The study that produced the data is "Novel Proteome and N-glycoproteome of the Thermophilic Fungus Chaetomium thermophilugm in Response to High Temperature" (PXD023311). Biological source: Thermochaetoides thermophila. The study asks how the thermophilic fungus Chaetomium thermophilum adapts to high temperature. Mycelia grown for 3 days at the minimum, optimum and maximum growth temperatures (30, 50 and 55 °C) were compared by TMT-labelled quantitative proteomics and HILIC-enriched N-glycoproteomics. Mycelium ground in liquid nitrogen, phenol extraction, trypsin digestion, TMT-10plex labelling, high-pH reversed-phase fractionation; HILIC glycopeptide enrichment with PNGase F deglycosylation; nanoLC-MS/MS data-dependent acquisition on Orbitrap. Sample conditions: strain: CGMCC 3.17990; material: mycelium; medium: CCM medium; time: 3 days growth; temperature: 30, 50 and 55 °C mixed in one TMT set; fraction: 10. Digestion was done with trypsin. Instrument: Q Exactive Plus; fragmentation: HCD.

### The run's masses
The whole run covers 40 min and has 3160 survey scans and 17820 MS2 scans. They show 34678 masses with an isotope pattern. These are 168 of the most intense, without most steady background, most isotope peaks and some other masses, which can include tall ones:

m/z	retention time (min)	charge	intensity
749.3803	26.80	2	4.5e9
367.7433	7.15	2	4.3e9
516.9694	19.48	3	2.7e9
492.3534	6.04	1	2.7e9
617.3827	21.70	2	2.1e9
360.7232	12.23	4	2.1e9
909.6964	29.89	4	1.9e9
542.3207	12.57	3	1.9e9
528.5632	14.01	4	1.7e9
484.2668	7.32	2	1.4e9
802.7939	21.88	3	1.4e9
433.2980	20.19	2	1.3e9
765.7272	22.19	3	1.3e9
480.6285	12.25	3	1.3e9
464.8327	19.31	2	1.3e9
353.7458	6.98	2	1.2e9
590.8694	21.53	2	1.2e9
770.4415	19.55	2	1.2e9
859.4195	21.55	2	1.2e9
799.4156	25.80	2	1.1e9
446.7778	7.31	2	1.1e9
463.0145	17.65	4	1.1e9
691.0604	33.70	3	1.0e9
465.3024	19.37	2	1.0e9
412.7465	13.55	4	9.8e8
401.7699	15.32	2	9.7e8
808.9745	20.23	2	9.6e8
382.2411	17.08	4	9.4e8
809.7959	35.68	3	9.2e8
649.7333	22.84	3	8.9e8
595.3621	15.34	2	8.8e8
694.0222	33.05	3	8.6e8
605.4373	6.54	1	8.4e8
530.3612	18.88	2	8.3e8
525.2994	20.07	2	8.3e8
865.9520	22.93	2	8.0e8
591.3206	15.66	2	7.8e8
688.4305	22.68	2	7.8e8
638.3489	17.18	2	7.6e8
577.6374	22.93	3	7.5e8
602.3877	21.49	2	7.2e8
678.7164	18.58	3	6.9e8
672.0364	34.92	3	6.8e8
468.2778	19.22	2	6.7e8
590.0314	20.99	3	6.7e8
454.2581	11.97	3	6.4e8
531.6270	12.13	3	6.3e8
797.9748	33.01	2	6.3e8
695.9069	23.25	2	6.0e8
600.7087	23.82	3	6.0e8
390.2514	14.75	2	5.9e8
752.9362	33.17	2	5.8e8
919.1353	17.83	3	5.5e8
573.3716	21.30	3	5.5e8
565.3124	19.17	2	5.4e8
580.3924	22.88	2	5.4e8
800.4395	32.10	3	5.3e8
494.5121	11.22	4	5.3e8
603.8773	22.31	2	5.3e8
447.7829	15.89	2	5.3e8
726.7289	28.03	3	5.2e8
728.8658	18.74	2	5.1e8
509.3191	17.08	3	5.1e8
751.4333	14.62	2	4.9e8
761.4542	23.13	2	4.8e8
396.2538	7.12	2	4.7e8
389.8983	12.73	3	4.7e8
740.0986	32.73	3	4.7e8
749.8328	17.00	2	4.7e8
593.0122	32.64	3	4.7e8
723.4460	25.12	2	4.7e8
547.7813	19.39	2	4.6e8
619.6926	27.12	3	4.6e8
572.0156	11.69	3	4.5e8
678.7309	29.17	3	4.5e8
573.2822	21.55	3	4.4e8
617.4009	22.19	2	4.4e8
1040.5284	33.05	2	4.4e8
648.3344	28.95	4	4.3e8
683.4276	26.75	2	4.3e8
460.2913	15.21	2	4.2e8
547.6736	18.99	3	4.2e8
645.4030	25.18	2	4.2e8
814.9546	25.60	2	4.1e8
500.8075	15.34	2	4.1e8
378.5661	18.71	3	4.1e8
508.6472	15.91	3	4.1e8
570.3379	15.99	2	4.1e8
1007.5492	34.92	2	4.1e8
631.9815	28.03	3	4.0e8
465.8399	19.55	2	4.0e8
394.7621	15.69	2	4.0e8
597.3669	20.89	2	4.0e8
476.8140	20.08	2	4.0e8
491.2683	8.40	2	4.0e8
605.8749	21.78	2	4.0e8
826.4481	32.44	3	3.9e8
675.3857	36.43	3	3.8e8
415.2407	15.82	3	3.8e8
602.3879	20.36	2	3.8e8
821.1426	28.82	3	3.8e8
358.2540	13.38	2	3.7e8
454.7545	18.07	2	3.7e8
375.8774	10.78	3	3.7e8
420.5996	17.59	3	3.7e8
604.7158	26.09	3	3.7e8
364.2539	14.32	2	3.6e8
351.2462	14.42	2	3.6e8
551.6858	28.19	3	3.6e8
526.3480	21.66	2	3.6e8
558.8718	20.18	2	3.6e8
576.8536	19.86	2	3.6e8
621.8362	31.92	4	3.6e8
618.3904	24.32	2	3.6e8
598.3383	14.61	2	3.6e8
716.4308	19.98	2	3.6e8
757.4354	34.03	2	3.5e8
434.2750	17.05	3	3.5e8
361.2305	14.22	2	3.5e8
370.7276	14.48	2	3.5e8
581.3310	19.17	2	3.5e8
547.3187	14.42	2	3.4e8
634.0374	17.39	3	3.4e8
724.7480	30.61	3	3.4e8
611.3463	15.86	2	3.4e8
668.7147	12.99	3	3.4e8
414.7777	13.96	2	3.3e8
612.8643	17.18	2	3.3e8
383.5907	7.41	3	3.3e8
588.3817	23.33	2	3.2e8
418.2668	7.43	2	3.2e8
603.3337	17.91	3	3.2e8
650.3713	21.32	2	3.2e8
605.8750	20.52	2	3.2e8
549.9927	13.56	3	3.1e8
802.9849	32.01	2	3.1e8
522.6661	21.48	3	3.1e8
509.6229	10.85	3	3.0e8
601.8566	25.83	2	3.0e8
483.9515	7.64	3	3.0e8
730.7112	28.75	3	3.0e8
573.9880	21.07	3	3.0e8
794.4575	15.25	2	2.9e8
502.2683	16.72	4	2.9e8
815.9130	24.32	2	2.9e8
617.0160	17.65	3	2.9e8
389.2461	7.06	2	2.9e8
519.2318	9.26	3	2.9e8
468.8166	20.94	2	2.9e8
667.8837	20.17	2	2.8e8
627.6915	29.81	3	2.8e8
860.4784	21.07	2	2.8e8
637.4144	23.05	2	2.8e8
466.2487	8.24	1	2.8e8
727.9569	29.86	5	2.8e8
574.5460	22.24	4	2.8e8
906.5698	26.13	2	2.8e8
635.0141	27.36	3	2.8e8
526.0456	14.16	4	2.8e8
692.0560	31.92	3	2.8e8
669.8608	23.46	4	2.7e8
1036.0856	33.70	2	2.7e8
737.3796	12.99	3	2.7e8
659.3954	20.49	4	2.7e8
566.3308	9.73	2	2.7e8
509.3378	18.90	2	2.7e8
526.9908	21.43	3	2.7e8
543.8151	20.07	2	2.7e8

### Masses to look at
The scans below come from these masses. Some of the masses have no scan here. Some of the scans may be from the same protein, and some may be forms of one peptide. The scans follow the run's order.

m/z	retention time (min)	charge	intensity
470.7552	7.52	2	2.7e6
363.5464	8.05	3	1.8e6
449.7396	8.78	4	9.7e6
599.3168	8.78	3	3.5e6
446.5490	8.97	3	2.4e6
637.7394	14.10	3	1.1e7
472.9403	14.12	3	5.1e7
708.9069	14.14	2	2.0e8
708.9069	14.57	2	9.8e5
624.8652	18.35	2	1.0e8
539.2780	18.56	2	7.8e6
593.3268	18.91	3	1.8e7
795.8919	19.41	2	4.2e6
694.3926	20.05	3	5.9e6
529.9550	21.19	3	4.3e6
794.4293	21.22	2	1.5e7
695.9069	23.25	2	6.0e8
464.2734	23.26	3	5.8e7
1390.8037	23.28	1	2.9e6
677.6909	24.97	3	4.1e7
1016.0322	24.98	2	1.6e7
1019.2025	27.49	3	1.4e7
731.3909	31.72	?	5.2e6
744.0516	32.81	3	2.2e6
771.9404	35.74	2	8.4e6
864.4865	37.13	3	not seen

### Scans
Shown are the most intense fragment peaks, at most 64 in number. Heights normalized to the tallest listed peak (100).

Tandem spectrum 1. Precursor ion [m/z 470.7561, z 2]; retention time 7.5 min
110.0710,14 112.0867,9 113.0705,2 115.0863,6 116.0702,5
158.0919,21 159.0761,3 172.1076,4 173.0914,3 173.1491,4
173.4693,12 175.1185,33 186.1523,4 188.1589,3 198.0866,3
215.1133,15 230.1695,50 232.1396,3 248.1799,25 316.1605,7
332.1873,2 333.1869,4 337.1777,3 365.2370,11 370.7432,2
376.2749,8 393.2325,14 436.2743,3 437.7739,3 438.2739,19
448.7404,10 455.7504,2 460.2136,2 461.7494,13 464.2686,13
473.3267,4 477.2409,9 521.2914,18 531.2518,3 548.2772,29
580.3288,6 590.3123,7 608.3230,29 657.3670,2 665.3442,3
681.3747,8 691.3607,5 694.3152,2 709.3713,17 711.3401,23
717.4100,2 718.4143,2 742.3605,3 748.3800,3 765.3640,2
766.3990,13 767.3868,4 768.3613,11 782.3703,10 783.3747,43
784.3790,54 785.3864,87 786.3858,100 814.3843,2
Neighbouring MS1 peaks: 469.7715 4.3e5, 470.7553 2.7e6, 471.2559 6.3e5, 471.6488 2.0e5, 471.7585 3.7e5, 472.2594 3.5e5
Proposed peptides:
  (tmt)-YAGSTGR: 99%
Source protein: Large ribosomal subunit protein uL22 (CTHT_0067970, G0SGY1, Chaetomium thermophilum)
Peak assignments: 230.17 (cleaved tag); 175.12 (y1); 548.28 (y6); 608.32 (b4); 158.09 (y1-17); 521.29 (b3); 709.37 (b5); 215.11 (y2-17); 393.23 (b1); 461.75 (parent-18^2+); 464.27 (b2); 365.24 (a1); 477.24 (y5); 112.09 (R-17 immonium); 681.37 (a5); 316.16 (y3-17); 590.31 (b4-18); 580.33 (a4); 691.36 (b5-18); 333.19 (y3); 748.38 (b6-18); 232.14 (y2); 531.25 (y6-17); 436.27 (a2); 460.21 (y5-17)

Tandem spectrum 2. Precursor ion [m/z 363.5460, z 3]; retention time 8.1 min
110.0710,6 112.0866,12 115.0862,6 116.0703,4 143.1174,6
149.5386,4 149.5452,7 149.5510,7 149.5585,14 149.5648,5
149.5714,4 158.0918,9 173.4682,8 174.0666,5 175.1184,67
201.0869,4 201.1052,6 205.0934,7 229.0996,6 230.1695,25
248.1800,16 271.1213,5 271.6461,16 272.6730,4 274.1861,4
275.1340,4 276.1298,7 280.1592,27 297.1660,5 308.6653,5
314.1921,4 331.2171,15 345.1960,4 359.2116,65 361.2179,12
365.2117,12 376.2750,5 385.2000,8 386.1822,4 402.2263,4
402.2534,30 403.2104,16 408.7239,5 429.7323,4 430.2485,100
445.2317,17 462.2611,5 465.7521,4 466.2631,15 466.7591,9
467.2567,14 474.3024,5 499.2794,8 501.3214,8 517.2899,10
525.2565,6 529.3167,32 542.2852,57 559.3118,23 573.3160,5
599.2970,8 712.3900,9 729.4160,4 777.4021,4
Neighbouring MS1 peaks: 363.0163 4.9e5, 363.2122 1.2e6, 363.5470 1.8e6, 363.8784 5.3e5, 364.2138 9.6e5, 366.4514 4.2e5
Proposed peptides:
  (tmt)-EAVPMRR as its M+1 isotope: 99%
Source protein: Large ribosomal subunit protein uL22 (CTHT_0067970, G0SGY1, Chaetomium thermophilum)
Peak assignments: 430.25 (b2); 175.12 (y1); 359.21 (b1); 542.29 (y4-17); 529.32 (b3); 402.25 (a2); 280.16 (y4^2+); 230.17 (cleaved tag); 559.31 (y4); 445.23 (y3-17); 271.65 (y4-17^2+); 331.22 (y2); 112.09 (R-17 immonium); 365.21 (y6^2+); 158.09 (y1-17); 712.39 (y6-17); 385.20 (int. PMR); 501.32 (a3); 201.11 (int. PM-28); 229.10 (int. PM); 462.26 (y3); 314.19 (y2-17); 729.42 (y6)

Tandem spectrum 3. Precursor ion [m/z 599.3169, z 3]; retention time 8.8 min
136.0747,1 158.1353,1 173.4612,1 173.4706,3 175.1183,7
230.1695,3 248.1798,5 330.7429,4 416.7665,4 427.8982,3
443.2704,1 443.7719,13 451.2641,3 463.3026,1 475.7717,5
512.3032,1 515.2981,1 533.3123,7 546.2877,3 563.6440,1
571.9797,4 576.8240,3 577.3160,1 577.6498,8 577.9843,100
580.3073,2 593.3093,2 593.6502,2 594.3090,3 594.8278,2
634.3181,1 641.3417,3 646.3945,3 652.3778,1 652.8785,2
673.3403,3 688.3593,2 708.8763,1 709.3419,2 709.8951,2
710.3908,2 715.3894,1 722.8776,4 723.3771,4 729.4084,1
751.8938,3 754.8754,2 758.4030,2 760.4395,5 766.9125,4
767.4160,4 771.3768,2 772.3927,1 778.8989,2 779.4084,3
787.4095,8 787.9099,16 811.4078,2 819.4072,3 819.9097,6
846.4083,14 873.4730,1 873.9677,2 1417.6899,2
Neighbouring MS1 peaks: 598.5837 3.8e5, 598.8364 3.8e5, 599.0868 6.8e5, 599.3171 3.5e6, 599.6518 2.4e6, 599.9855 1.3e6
Proposed peptides:
  (tmt)-TK(tmt)M(ox)DHEEYIR: 90%
Source protein: Glucose-6-phosphate 1-dehydrogenase (CTHT_0057650, G0SCL4, Chaetomium thermophilum)
Peak assignments: 577.98 (parent-64^3+); 846.41 (y6); 175.12 (y1); 475.77 (b4^2+); 230.17 (cleaved tag); 451.26 (y3); 673.34 (b7^2+); 580.31 (y4); 709.34 (y5); 811.41 (b9^2+); 754.88 (b8^2+); 593.31 (parent-18^3+); 136.07 (Y immonium)

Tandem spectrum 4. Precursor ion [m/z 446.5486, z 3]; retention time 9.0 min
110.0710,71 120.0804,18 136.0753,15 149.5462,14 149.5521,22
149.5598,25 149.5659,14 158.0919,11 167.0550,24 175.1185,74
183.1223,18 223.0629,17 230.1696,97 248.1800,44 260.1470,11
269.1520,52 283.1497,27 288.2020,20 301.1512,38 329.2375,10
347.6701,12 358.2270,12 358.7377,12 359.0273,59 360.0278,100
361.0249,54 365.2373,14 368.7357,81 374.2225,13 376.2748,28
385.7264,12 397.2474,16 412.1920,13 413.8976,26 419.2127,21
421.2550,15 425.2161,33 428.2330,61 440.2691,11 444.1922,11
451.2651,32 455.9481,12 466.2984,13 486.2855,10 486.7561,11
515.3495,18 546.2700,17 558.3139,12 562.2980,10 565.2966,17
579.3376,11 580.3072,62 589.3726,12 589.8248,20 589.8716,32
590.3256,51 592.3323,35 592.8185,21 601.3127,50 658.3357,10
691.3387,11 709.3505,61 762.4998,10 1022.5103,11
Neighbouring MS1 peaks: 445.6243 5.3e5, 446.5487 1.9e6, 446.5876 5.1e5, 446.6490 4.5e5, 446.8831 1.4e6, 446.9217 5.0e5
Relative to scan 3, this peptide measures about 458.30 Da lighter. Recurring here: scan 3's y1, y3, y4 and y5. Moved by the same mass, divided by the ion's charge: scan 3's b7^2+ to 444.19 (b5^2+ here).
Proposed peptides:
  (tmt)-M(ox)DHEEYIR: 99%
Source protein: Glucose-6-phosphate 1-dehydrogenase (CTHT_0057650, G0SCL4, Chaetomium thermophilum)
Peak assignments: 230.17 (cleaved tag); 175.12 (y1); 110.07 (H immonium); 580.31 (y4); 428.23 (b2-64); 709.35 (y5); 425.22 (parent-64^3+); 451.27 (y3); 288.20 (y2); 136.08 (Y immonium); 158.09 (y1-17); 691.34 (y5-18); 444.19 (b5^2+); 562.30 (y4-18)

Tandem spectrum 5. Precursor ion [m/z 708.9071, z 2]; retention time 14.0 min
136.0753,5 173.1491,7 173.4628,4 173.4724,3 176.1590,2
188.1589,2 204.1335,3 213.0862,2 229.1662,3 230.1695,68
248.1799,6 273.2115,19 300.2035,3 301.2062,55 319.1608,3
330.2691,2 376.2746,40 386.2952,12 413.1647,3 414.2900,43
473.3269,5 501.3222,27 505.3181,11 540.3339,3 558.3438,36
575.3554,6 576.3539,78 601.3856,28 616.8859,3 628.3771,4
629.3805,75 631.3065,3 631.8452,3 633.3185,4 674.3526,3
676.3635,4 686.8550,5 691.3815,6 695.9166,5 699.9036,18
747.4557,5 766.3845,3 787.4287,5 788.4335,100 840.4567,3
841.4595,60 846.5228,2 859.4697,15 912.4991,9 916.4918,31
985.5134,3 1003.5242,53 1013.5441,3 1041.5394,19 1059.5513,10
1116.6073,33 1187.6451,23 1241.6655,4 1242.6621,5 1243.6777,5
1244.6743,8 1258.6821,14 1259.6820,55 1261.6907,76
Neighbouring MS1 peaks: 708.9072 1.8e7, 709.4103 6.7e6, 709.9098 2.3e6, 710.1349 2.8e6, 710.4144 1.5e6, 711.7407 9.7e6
Proposed peptides:
  (tmt)-ALSGAPDAEK(tmt): 99%
Source protein: Elongation factor 1-beta (CTHT_0047780, G0SAU1, Chaetomium thermophilum)
Peak assignments: 788.43 (y5); 576.35 (y3); 629.38 (b5); 230.17 (cleaved tag); 841.46 (b7); 301.21 (b1); 1003.52 (y8); 414.29 (b2); 376.27 (y1); 558.34 (b4); 1116.61 (y9); 916.49 (y7); 601.39 (a5); 501.32 (b3); 1041.54 (b9); 273.21 (a1); 699.90 (parent-18^2+); 859.47 (y6); 386.30 (a2); 505.32 (y2); 912.50 (b8); 691.38 (y4); 473.33 (a3); 1013.54 (a9); 413.16 (int. PDAE); 540.33 (b4-18); 674.35 (y4-17); 985.51 (y8-18); 213.09 (int. PD)

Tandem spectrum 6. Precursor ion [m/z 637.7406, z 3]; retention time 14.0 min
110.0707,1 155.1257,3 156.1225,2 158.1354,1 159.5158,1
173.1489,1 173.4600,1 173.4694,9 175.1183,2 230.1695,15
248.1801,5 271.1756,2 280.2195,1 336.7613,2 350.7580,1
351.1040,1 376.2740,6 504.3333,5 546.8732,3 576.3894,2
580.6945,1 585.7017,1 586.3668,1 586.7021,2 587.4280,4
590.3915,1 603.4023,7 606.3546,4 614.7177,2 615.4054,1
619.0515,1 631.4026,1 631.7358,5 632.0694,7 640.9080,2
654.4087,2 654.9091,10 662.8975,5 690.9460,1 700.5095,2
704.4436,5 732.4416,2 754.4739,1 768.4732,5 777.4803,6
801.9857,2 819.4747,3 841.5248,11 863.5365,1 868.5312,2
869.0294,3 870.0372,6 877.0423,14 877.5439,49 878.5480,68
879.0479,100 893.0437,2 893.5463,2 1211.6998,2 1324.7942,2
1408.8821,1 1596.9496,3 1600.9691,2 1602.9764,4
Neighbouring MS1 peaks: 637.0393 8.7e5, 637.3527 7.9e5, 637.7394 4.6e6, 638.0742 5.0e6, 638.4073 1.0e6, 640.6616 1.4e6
Proposed peptides:
  (tmt)-K(tmt)LRDHILNSK(tmt): 80%
Source protein: Uncharacterized protein (CTHT_0062650, G0SE67, Chaetomium thermophilum), if the peptide is right
Peak assignments: 230.17 (cleaved tag); 632.07 (parent-17^3+); 376.27 (y1); 631.74 (parent-18^3+); 662.90 (y9^2+); 768.47 (b9^2+); 587.43 (b1); 606.35 (y8^2+); 1211.70 (y8); 1324.79 (y9); 700.51 (b2); 110.07 (H immonium); 350.76 (b2^2+)

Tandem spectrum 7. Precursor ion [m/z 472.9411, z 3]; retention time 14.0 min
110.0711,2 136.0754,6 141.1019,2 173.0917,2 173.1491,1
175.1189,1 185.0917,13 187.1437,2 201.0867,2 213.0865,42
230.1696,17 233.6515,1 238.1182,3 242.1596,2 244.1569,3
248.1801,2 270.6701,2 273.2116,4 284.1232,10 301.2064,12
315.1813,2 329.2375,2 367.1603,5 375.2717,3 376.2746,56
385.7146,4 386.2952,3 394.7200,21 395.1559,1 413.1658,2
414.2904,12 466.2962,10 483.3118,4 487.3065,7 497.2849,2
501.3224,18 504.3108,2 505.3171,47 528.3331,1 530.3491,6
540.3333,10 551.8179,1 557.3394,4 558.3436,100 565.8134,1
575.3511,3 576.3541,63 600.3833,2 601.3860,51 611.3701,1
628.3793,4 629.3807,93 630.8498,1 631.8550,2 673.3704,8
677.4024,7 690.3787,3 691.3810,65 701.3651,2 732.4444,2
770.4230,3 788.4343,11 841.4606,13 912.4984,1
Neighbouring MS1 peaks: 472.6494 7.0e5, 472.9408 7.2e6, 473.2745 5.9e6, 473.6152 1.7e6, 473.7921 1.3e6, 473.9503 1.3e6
Same neutral mass as scan 5, at another charge and at about the same time. Shared peaks include that scan's b5, b7, b8, y1, y2, y3, y4 and y5.
Proposed peptides:
  (tmt)-ALSGAPDAEK(tmt): 99%
Source protein: Elongation factor 1-beta (CTHT_0047780, G0SAU1, Chaetomium thermophilum)
Peak assignments: 558.34 (b4); 629.38 (b5); 691.38 (y4); 576.35 (y3); 376.27 (y1); 601.39 (a5); 505.32 (y2); 213.09 (int. PD); 394.72 (y5^2+); 501.32 (b3); 230.17 (cleaved tag); 841.46 (b7); 185.09 (int. PD-28); 414.29 (b2); 301.21 (b1); 788.43 (y5); 284.12 (int. APD); 540.33 (b4-18); 673.37 (y4-18); 487.31 (y2-18); 530.35 (a4); 483.31 (b3-18); 273.21 (a1); 385.71 (y5-18^2+); 386.30 (a2); 244.16 (y2-18^2+); 770.42 (y5-18); 173.09 (int. AE-28); 413.17 (int. PDAE); 201.09 (int. AE); 912.50 (b8); 611.37 (b5-18)

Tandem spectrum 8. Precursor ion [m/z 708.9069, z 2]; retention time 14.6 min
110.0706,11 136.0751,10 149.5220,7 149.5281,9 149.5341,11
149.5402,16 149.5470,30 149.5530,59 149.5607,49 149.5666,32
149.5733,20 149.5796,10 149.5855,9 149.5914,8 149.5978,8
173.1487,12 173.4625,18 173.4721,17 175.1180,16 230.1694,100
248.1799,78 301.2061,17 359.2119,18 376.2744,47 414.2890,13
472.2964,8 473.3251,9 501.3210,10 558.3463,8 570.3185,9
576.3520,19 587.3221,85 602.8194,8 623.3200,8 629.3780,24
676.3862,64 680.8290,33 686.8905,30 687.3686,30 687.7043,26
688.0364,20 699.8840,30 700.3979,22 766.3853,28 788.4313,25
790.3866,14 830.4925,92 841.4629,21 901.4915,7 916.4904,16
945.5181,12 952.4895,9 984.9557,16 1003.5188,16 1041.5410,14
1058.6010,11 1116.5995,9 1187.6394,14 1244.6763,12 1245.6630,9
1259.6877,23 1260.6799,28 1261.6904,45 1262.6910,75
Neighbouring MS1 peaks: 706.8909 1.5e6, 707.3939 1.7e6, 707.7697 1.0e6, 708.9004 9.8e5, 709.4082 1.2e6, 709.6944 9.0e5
Same precursor as scan 5. Recurring here: that scan's b7, b9, y1, y3, y5, y7, y8 and y9.
Proposed peptides:
  (tmt)-ALSGAPDAEK(tmt): 99%
Source protein: Elongation factor 1-beta (CTHT_0047780, G0SAU1, Chaetomium thermophilum)
Peak assignments: 230.17 (cleaved tag); 376.27 (y1); 788.43 (y5); 629.38 (b5); 700.40 (parent-17^2+); 841.46 (b7); 576.35 (y3); 301.21 (b1); 1003.52 (y8); 916.49 (y7); 1041.54 (b9); 414.29 (b2); 501.32 (b3); 473.33 (a3); 1116.60 (y9); 558.35 (b4)

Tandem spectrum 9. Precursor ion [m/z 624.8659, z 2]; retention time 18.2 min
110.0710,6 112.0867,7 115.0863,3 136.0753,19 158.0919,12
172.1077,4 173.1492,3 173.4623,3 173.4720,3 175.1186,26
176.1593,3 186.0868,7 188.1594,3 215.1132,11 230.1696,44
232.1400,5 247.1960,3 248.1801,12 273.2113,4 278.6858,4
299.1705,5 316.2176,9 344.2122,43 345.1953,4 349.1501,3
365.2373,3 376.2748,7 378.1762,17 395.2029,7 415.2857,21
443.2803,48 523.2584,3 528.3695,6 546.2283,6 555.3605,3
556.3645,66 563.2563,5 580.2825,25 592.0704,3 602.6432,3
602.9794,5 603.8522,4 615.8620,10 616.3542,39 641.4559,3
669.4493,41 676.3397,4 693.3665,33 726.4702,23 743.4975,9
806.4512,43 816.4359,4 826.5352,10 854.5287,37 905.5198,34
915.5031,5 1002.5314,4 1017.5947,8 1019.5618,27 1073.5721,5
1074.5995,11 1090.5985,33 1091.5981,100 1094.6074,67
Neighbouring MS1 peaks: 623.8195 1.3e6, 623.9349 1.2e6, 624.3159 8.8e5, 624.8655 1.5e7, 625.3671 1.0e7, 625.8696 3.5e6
Proposed peptides:
  (tmt)-NVIIGQYGR: 99%
Source protein: Glucose-6-phosphate 1-dehydrogenase (CTHT_0057650, G0SCL4, Chaetomium thermophilum)
Peak assignments: 556.36 (b3); 443.28 (b2); 230.17 (cleaved tag); 806.45 (y7); 344.21 (b1); 669.45 (b4); 616.35 (parent-17^2+); 854.53 (b6); 905.52 (y8); 693.37 (y6); 175.12 (y1); 580.28 (y5); 726.47 (b5); 415.29 (a2); 136.08 (Y immonium); 378.18 (y3-17); 158.09 (y1-17); 215.11 (y2-17); 615.86 (parent-18^2+); 826.54 (a6); 316.22 (a1); 1017.59 (b7); 186.09 (int. GQ); 112.09 (R-17 immonium); 395.20 (y3); 528.37 (a3); 563.26 (y5-17); 232.14 (y2); 299.17 (int. IGQ); 676.34 (y6-17); 641.46 (a4); 523.26 (y4); 349.15 (int. GQY)

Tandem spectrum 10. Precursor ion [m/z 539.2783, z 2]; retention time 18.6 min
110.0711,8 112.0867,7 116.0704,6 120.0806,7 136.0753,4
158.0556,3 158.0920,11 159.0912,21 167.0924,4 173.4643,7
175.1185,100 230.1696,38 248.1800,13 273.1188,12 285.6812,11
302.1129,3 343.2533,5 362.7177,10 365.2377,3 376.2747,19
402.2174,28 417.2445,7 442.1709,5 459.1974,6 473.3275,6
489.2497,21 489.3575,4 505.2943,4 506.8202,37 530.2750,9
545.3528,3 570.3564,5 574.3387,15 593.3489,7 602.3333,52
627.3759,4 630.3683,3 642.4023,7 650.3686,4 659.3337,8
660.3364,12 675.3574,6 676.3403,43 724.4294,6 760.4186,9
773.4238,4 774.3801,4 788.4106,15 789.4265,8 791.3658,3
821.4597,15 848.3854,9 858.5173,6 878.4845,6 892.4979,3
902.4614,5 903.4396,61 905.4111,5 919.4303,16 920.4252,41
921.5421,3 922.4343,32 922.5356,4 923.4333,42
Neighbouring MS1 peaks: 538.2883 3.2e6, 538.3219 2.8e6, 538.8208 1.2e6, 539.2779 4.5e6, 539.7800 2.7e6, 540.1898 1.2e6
Proposed peptides:
  (tmt)-GDSLWDR: 99%
Source protein: Guanine nucleotide-exchange factor SEC12 (CTHT_0024240, G0S5B7, Chaetomium thermophilum)
Peak assignments: 175.12 (y1); 903.44 (b6); 602.33 (b4); 676.34 (y5); 230.17 (cleaved tag); 402.22 (b2); 159.09 (W immonium); 489.25 (b3); 788.41 (b5); 574.34 (a4); 273.12 (y2-17); 158.09 (y1-17); 760.42 (a5); 530.28 (parent-18^2+); 112.09 (R-17 immonium); 459.20 (y3-17); 791.37 (y6); 302.11 (int. WD)

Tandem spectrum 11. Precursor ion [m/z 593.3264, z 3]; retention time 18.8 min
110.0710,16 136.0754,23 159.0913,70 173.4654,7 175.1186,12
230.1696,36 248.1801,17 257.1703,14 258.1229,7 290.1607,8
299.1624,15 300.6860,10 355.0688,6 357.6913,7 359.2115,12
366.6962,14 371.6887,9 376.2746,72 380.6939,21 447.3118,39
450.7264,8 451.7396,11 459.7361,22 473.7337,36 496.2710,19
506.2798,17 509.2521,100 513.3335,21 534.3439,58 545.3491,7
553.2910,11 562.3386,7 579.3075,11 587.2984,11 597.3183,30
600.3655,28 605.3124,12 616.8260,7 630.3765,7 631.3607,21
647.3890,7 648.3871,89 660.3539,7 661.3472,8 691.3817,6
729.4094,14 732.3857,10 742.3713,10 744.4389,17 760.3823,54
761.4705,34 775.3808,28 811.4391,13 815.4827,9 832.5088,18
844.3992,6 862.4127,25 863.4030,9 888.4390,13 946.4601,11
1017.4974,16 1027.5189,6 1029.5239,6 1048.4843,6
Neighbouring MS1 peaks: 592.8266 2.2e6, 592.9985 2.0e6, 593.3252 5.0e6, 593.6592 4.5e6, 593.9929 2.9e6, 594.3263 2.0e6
Proposed peptides:
  (tmt)-EHTYWALNSAK(tmt): 99%
Source protein: Uncharacterized protein (CTHT_0062650, G0SE67, Chaetomium thermophilum)
Peak assignments: 509.25 (b6^2+); 648.39 (y4); 376.27 (y1); 159.09 (W immonium); 534.34 (y3); 760.38 (b4); 447.31 (y2); 230.17 (cleaved tag); 473.73 (b5^2+); 761.47 (y5); 597.32 (b3); 136.08 (Y immonium); 380.69 (b4^2+); 631.36 (y4-17); 496.27 (b2); 832.51 (y6); 744.44 (y5-17); 1017.50 (b6); 110.07 (H immonium); 299.16 (b3^2+); 359.21 (b1); 946.46 (b5); 579.31 (b3-18); 742.37 (b4-18); 732.39 (a4); 815.48 (y6-17); 371.69 (b4-18^2+); 290.16 (b3-18^2+); 630.38 (y4-18); 258.12 (int. WA)

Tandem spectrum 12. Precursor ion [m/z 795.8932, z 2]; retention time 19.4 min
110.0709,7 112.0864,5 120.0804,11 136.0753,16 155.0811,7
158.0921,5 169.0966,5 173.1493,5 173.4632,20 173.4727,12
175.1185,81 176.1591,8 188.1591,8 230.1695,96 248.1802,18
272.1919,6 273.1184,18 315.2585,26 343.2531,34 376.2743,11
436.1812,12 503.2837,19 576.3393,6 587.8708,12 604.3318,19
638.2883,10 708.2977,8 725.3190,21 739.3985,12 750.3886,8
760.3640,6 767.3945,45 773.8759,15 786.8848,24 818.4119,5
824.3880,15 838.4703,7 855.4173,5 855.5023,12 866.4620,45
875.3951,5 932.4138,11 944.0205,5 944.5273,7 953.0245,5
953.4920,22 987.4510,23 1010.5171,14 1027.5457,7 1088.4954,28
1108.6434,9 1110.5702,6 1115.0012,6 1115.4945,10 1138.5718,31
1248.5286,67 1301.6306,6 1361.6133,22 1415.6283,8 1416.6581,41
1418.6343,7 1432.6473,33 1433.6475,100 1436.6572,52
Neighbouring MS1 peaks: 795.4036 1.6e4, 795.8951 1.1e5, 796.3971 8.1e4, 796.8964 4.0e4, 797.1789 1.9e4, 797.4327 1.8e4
Proposed peptides:
  (tmt)-LC(cam)TYVSGQYDR: 99%
Source protein: Glucose-6-phosphate 1-dehydrogenase (CTHT_0057650, G0SCL4, Chaetomium thermophilum)
Peak assignments: 230.17 (cleaved tag); 175.12 (y1); 1248.53 (y10); 767.39 (b4); 866.46 (b5); 1416.66 (b10); 343.25 (b1); 1138.57 (b8); 1088.50 (y9); 315.26 (a1); 786.88 (parent-18^2+); 987.45 (y8); 953.49 (b6); 725.32 (y6); 604.33 (b3); 503.28 (b2); 273.12 (y2-17); 136.08 (Y immonium); 824.39 (y7); 1010.52 (b7); 739.40 (a4); 436.18 (y3-17); 638.29 (y5); 708.30 (y6-17); 838.47 (a5); 1301.63 (b9); 576.34 (a3); 112.09 (R-17 immonium); 158.09 (y1-17)

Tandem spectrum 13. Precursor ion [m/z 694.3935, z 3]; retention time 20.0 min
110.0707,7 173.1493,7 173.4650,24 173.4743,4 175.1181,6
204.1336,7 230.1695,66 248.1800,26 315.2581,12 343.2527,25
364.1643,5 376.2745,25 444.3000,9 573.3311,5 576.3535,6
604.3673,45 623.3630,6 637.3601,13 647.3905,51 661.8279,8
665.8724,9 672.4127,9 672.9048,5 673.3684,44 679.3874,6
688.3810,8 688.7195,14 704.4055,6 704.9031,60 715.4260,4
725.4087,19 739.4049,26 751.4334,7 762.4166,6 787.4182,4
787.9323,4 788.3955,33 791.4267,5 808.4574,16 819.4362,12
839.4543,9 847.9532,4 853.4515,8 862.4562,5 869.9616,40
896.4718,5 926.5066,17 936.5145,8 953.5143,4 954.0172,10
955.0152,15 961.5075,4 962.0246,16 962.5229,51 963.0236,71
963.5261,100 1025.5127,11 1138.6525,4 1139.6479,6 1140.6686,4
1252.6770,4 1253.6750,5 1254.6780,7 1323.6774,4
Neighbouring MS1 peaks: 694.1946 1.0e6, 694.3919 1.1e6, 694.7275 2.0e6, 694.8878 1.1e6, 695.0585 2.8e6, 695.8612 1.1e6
Proposed peptides:
  (tmt)-ITGGN(deam)DK(tmt)QGFPMK(tmt): 99%
Source protein: 40S ribosomal protein S6 (CTHT_0005340, G0RY43, Chaetomium thermophilum)
Peak assignments: 230.17 (cleaved tag); 704.90 (y8^2+); 647.39 (y7^2+); 604.37 (y3); 673.37 (b5); 869.96 (y12^2+); 788.40 (b6); 739.40 (b10^2+); 376.27 (y1); 343.25 (b1); 808.46 (y5); 688.72 (parent-17^3+); 637.36 (b8^2+); 315.26 (a1); 819.44 (y11^2+); 665.87 (b9^2+); 444.30 (b2); 936.51 (y6); 853.45 (b12^2+); 751.43 (y4); 762.42 (y9^2+); 573.33 (b7^2+); 791.43 (y5-17); 787.93 (b11^2+)

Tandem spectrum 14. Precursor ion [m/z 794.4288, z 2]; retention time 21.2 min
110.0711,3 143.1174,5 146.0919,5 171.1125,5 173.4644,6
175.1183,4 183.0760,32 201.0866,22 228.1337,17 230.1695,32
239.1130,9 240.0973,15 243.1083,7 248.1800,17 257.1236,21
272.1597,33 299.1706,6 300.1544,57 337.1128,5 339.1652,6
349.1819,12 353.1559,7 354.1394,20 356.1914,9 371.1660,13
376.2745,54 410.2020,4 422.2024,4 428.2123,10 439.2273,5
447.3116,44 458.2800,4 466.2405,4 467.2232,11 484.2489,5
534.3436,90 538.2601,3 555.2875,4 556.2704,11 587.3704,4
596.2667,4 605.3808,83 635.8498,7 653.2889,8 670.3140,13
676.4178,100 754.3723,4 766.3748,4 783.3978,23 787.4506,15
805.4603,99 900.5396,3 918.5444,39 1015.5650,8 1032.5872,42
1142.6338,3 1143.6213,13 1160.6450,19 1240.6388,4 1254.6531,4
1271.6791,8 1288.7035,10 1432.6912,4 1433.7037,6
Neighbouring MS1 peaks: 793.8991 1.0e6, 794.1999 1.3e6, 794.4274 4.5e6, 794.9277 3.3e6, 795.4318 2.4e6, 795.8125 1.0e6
Proposed peptides:
  (ac)-SAVQQNLEAASAK(tmt): 99%
Source protein: Carbonic anhydrase (CTHT_0069120, G0SH88, Chaetomium thermophilum)
Peak assignments: 676.42 (y5); 805.46 (y6); 534.34 (y3); 605.38 (y4); 300.15 (b3); 376.27 (y1); 447.31 (y2); 1032.59 (y8); 918.54 (y7); 272.16 (a3); 230.17 (cleaved tag); 183.08 (b2-18); 783.40 (b7); 201.09 (b2); 257.12 (int. QQ); 1160.65 (y9); 228.13 (int. VQ); 787.45 (y6-18); 1143.62 (y9-17); 670.31 (b6); 371.17 (int. QQN); 556.27 (b5); 1288.70 (y10); 428.21 (b4); 356.19 (int. VQQ); 1271.68 (y10-17); 1015.57 (y8-17); 653.29 (b6-17); 243.11 (int. QN); 635.85 (y10-18^2+); 299.17 (int. AVQ); 143.12 (int. AV-28); 484.25 (int. QQNL); 171.11 (int. AV); 766.37 (b7-17); 410.20 (b4-18); 587.37 (y4-18); 538.26 (b5-18); 1142.63 (y9-18); 900.54 (y7-18)

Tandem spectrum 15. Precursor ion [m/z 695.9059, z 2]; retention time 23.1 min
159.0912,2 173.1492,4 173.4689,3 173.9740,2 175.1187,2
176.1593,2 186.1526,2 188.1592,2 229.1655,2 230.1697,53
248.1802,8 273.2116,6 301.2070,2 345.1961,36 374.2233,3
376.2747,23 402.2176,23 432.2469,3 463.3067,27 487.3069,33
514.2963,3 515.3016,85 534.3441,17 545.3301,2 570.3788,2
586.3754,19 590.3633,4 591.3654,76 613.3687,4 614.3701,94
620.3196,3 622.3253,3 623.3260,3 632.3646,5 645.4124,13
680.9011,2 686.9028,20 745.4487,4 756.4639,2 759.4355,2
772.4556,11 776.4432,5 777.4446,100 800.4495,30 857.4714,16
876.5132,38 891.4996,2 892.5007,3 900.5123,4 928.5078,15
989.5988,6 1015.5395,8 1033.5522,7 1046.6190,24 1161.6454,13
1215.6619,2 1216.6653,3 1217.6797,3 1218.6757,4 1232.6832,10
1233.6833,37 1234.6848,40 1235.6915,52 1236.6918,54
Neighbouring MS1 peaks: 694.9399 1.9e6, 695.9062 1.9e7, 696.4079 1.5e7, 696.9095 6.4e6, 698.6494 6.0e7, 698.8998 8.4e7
Proposed peptides:
  (tmt)-DGLVWGASK(tmt): 99%
Source protein: Elongation factor 1-beta (CTHT_0047780, G0SAU1, Chaetomium thermophilum)
Peak assignments: 777.44 (y5); 614.37 (b4); 515.30 (b3); 591.37 (y4); 230.17 (cleaved tag); 876.51 (y6); 345.20 (b1); 487.31 (a3); 800.45 (b5); 463.31 (y2); 1046.62 (y8); 402.22 (b2); 376.27 (y1); 686.90 (parent-18^2+); 586.38 (a4); 534.34 (y3); 857.47 (b6); 928.51 (b7); 772.46 (a5); 1015.54 (b8); 989.60 (y7); 900.51 (a7); 374.22 (a2); 159.09 (W immonium); 759.44 (y5-18)

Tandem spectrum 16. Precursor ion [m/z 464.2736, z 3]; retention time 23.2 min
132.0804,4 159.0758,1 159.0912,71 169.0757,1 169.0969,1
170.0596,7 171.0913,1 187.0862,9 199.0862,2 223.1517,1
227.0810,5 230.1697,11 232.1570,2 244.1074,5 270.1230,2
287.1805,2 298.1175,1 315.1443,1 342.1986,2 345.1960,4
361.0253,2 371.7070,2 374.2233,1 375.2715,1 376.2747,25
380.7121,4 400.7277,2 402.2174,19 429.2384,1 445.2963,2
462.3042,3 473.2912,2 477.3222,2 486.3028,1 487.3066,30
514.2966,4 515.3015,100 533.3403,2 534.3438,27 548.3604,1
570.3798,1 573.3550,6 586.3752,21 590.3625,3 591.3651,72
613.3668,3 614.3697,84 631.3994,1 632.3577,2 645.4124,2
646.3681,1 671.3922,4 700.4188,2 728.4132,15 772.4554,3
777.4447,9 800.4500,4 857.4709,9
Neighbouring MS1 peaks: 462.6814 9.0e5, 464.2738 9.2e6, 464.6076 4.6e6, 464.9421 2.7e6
The same neutral mass as scan 15, at another charge and at about the same time. Recurring here: scan 15's b3, b4, b5, b6, y1, y3, y4 and y5.
Proposed peptides:
  (tmt)-DGLVWGASK(tmt): 99%
Source protein: Elongation factor 1-beta (CTHT_0047780, G0SAU1, Chaetomium thermophilum)
Peak assignments: 515.30 (b3); 614.37 (b4); 591.37 (y4); 159.09 (W immonium); 487.31 (a3); 534.34 (y3); 376.27 (y1); 586.38 (a4); 402.22 (b2); 230.17 (cleaved tag); 777.44 (y5); 857.47 (b6); 573.36 (y4-18); 244.11 (int. WG); 380.71 (y5-17^2+); 800.45 (b5); 345.20 (b1); 772.46 (a5); 287.18 (y4-18^2+); 445.30 (y2-18); 232.16 (y2^2+); 315.14 (int. WGA); 159.08 (int. AS); 374.22 (a2); 223.15 (y2-18^2+)

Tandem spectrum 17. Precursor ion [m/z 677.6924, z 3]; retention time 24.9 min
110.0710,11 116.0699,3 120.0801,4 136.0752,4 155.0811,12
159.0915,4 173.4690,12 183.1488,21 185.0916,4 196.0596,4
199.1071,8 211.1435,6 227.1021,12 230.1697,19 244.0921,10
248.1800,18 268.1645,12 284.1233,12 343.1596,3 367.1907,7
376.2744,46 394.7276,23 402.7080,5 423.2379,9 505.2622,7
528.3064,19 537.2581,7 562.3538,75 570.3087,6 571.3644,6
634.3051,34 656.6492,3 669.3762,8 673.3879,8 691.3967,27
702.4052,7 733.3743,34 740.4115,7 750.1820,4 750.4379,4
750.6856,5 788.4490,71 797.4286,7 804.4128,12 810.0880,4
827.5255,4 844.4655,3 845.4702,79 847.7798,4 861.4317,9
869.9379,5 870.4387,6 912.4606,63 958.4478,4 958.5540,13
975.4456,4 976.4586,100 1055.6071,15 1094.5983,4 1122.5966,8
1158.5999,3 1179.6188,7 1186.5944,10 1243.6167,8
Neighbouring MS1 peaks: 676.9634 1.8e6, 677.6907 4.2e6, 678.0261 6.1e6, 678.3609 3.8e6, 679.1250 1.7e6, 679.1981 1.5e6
Proposed peptides:
  (tmt)-M(ox)GAEVAGDPLGPEWK(tmt): 99%
Source protein: 40S ribosomal protein S6 (CTHT_0005340, G0RY43, Chaetomium thermophilum)
Peak assignments: 976.46 (b8); 845.47 (y5); 562.35 (y2); 788.45 (y4); 912.46 (b8-64); 376.27 (y1); 733.37 (b5); 634.31 (b4); 691.40 (y3); 394.73 (y4^2+); 183.15 (int. PL-28); 528.31 (y7^2+); 230.17 (cleaved tag); 1055.61 (y7); 958.55 (y6); 227.10 (int. PE); 804.41 (b6); 155.08 (int. GP); 268.16 (int. PLG); 284.12 (int. GPE); 1186.59 (b10); 244.09 (int. AGD); 861.43 (b7); 423.24 (y5^2+); 199.11 (int. PE-28); 1122.60 (b10-64); 673.39 (y3-18); 669.38 (b5-64); 1243.62 (b11); 505.26 (b3); 1179.62 (b11-64); 797.43 (b7-64); 740.41 (b6-64); 211.14 (int. PL); 570.31 (b4-64); 159.09 (W immonium); 958.45 (b8-18); 1158.60 (a10); 343.16 (int. VAGD)

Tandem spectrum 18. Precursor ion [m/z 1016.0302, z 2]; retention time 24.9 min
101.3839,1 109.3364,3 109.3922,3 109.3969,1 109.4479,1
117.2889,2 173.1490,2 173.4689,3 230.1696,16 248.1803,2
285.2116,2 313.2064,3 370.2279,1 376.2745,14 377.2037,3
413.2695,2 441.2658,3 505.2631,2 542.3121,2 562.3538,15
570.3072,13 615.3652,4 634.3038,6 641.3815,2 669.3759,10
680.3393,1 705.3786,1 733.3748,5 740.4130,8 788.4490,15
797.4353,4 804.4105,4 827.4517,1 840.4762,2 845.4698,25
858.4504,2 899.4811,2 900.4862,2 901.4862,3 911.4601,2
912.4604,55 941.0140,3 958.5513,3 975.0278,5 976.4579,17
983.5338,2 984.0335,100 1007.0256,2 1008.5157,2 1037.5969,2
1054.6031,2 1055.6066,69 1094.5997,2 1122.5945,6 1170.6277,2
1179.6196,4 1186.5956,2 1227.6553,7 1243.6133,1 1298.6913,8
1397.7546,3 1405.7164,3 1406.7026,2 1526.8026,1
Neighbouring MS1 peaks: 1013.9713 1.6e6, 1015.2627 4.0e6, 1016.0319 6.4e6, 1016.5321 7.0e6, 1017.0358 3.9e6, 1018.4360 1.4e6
Same neutral mass as scan 17, in a different charge state and at about the same time. Shared peaks include that scan's b10, b11, y1, y2, y4, y5, y6 and y7.
Proposed peptides:
  (tmt)-M(ox)GAEVAGDPLGPEWK(tmt): 99%
Source protein: 40S ribosomal protein S6 (CTHT_0005340, G0RY43, Chaetomium thermophilum)
Peak assignments: 984.03 (parent-64^2+); 1055.61 (y7); 912.46 (b8-64); 845.47 (y5); 976.46 (b8); 230.17 (cleaved tag); 562.35 (y2); 788.45 (y4); 376.27 (y1); 570.31 (b4-64); 669.38 (b5-64); 740.41 (b6-64); 1298.69 (y10); 1227.66 (y9); 1122.59 (b10-64); 634.30 (b4); 733.37 (b5); 804.41 (b6); 797.44 (b7-64); 1179.62 (b11-64); 441.27 (b3-64); 377.20 (b1); 958.55 (y6); 1397.75 (y11); 1405.72 (b13-64); 1037.60 (y7-18); 1170.63 (y8); 505.26 (b3); 1007.03 (parent-18^2+); 1186.60 (b10); 680.34 (int. PLGPEW); 705.38 (a5); 1526.80 (y12); 827.45 (y5-18); 370.23 (b2-64); 1243.61 (b11)

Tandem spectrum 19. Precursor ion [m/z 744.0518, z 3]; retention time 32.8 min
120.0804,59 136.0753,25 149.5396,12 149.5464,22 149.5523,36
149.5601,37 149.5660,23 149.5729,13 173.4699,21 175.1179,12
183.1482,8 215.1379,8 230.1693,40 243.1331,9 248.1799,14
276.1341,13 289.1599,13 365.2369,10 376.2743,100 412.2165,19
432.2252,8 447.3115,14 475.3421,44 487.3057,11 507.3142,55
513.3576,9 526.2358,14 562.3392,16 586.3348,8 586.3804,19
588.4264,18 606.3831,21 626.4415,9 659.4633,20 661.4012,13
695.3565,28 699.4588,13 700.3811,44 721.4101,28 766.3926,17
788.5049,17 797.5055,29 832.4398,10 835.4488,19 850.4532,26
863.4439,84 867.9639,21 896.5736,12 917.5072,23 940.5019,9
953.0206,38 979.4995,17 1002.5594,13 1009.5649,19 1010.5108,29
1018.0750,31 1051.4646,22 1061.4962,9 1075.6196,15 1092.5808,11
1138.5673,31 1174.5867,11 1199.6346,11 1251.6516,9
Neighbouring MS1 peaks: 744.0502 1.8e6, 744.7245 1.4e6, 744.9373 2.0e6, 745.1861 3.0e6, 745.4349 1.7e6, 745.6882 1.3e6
Proposed peptides:
  (tmt)-QLDNYFQLEEDVMK(tmt): 99%
Source protein: Uncharacterized protein (CTHT_0062650, G0SE67, Chaetomium thermophilum)
Peak assignments: 376.27 (y1); 863.44 (b5); 120.08 (F immonium); 507.31 (y2); 700.38 (b4); 230.17 (cleaved tag); 1138.57 (b7); 1010.51 (b6); 721.41 (y4); 850.45 (y5); 136.08 (Y immonium); 606.38 (y3); 835.45 (a5); 979.50 (y6); 1092.58 (y7); 832.44 (y5-18); 1251.65 (b8); 586.33 (b3)

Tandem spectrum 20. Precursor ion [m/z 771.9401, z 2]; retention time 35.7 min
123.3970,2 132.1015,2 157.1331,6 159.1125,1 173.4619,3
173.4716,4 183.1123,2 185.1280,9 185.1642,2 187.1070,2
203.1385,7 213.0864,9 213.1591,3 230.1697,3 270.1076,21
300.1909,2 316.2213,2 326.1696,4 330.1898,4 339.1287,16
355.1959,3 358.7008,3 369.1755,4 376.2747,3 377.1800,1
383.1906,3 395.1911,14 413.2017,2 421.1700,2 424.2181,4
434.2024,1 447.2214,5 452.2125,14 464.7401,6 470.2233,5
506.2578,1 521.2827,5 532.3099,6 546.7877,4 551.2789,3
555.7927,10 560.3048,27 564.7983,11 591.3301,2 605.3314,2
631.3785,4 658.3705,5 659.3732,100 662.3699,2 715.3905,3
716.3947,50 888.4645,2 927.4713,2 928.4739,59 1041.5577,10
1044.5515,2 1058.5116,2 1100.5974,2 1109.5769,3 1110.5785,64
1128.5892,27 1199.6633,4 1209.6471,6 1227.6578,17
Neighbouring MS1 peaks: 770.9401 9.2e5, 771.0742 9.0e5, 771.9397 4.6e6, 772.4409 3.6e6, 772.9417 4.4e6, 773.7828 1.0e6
Proposed peptides:
  (tmt)-GC(cam)IVGPDLSVLAL: 99%
Source protein: 40S ribosomal protein S6 (CTHT_0005340, G0RY43, Chaetomium thermophilum)
Peak assignments: 659.37 (b4); 1110.58 (b9-18); 928.47 (b7); 716.39 (b5); 560.30 (b3); 1128.59 (b9); 270.11 (int. GPD); 1227.66 (b10); 1041.56 (b8); 213.09 (int. PD); 185.13 (y2-18); 203.14 (y2); 1209.65 (b10-18); 532.31 (a3); 447.22 (b2); 1199.66 (a10); 631.38 (a4); 326.17 (int. PDL); 369.18 (int. VGPD); 213.16 (int. IV); 383.19 (int. GPDL); 230.17 (cleaved tag); 185.16 (int. IV-28); 1100.60 (a9); 300.19 (int. LSV); 132.10 (y1); 187.11 (int. SV); 316.22 (y3); 413.20 (int. PDLS); 159.11 (int. SV-28)

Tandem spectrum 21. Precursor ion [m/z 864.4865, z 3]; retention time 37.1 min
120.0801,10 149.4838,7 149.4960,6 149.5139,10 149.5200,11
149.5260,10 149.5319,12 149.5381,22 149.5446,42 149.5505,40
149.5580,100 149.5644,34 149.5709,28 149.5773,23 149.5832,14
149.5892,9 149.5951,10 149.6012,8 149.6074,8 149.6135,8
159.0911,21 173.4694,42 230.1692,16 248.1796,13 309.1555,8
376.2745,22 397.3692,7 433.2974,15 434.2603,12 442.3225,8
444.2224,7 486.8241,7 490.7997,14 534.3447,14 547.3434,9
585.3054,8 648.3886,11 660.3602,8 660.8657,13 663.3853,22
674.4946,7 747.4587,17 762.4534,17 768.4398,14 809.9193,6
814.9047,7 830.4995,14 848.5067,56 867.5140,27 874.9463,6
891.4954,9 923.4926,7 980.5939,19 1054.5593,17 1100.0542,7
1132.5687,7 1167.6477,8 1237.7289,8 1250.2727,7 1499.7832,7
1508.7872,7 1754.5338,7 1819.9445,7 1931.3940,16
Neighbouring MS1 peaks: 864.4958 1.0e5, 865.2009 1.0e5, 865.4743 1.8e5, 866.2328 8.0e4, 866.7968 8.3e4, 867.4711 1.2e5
Proposed peptides:
  (tmt)-LVPDNVILSGWIYEVETGK(tmt) as its M+1 isotope: 99%
Source protein: Carbonic anhydrase (CTHT_0069120, G0SH88, Chaetomium thermophilum)
Peak assignments: 867.51 (b6); 663.39 (y4); 376.27 (y1); 159.09 (W immonium); 980.59 (b7); 1054.56 (y7); 762.45 (y5); 230.17 (cleaved tag); 433.30 (y2); 768.44 (b5); 534.34 (y3); 891.50 (y6); 1167.65 (y8); 1237.73 (b10); 442.32 (b2); 444.22 (int. LSGW)

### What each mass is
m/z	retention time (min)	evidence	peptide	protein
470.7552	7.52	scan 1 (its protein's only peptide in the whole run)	(tmt)-YAGSTGR	Large ribosomal subunit protein uL22 (G0SGY1) (rests on one peptide)
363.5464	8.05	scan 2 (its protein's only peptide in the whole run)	(tmt)-EAVPMRR as its M+1 isotope	Large ribosomal subunit protein uL22 (G0SGY1) (rests on one peptide)
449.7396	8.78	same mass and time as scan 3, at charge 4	(tmt)-TK(tmt)M(ox)DHEEYIR	Glucose-6-phosphate 1-dehydrogenase (G0SCL4)
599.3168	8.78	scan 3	(tmt)-TK(tmt)M(ox)DHEEYIR	Glucose-6-phosphate 1-dehydrogenase (G0SCL4)
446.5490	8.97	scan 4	(tmt)-M(ox)DHEEYIR	Glucose-6-phosphate 1-dehydrogenase (G0SCL4)
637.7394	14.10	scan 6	(tmt)-K(tmt)LRDHILNSK(tmt) (uncertain)	Uncharacterized protein (G0SE67), if the peptide is right
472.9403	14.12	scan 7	(tmt)-ALSGAPDAEK(tmt)	Elongation factor 1-beta (G0SAU1)
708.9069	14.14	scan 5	(tmt)-ALSGAPDAEK(tmt)	Elongation factor 1-beta (G0SAU1)
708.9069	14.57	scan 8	(tmt)-ALSGAPDAEK(tmt)	Elongation factor 1-beta (G0SAU1)
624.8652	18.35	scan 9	(tmt)-NVIIGQYGR	Glucose-6-phosphate 1-dehydrogenase (G0SCL4)
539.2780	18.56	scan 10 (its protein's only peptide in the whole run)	(tmt)-GDSLWDR	Guanine nucleotide-exchange factor SEC12 (G0S5B7) (rests on one peptide)
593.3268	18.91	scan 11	(tmt)-EHTYWALNSAK(tmt)	Uncharacterized protein (G0SE67)
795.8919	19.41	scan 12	(tmt)-LC(cam)TYVSGQYDR	Glucose-6-phosphate 1-dehydrogenase (G0SCL4)
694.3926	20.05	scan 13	(tmt)-ITGGN(deam)DK(tmt)QGFPMK(tmt)	40S ribosomal protein S6 (G0RY43)
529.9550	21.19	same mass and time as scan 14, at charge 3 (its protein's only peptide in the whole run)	(ac)-SAVQQNLEAASAK(tmt)	Carbonic anhydrase (G0SH88) (rests on one peptide)
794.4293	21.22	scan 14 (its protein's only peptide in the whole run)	(ac)-SAVQQNLEAASAK(tmt)	Carbonic anhydrase (G0SH88) (rests on one peptide)
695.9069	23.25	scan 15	(tmt)-DGLVWGASK(tmt)	Elongation factor 1-beta (G0SAU1)
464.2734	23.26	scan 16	(tmt)-DGLVWGASK(tmt)	Elongation factor 1-beta (G0SAU1)
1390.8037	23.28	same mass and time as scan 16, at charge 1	(tmt)-DGLVWGASK(tmt)	Elongation factor 1-beta (G0SAU1)
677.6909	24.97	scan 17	(tmt)-M(ox)GAEVAGDPLGPEWK(tmt)	40S ribosomal protein S6 (G0RY43)
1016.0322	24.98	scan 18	(tmt)-M(ox)GAEVAGDPLGPEWK(tmt)	40S ribosomal protein S6 (G0RY43)
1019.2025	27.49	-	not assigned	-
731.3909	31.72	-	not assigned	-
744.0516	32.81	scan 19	(tmt)-QLDNYFQLEEDVMK(tmt)	Uncharacterized protein (G0SE67)
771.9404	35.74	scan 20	(tmt)-GC(cam)IVGPDLSVLAL	40S ribosomal protein S6 (G0RY43)
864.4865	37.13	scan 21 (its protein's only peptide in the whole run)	(tmt)-LVPDNVILSGWIYEVETGK(tmt) as its M+1 isotope	Carbonic anhydrase (G0SH88) (rests on one peptide)

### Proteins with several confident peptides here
- Scans 1 and 2: 2 peptides of Large ribosomal subunit protein uL22 (CTHT_0067970, G0SGY1, Chaetomium thermophilum). These scans cover residues 56-69 of its 187 residues.
- Scans 3, 4, 9 and 12: 4 peptides of Glucose-6-phosphate 1-dehydrogenase (CTHT_0057650, G0SCL4, Chaetomium thermophilum). These scans cover residues 58-67, 90-100 and 289-297 of its 576 residues.
- Scans 5, 7, 8, 15 and 16: 2 peptides of Elongation factor 1-beta (CTHT_0047780, G0SAU1, Chaetomium thermophilum). These scans cover residues 40-49 and 169-177 of its 226 residues.
- Scans 11 and 19: 2 peptides of Uncharacterized protein (CTHT_0062650, G0SE67, Chaetomium thermophilum). These scans cover residues 179-189 and 420-433 of its 716 residues. Scan 6 may belong here too.
- Scans 13, 17, 18 and 20: 3 peptides of 40S ribosomal protein S6 (CTHT_0005340, G0RY43, Chaetomium thermophilum). These scans cover residues 32-46, 52-64 and 99-111 of its 239 residues.
- Scans 14 and 21: 2 peptides of Carbonic anhydrase (CTHT_0069120, G0SH88, Chaetomium thermophilum). These scans cover residues 2-14 and 143-161 of its 166 residues.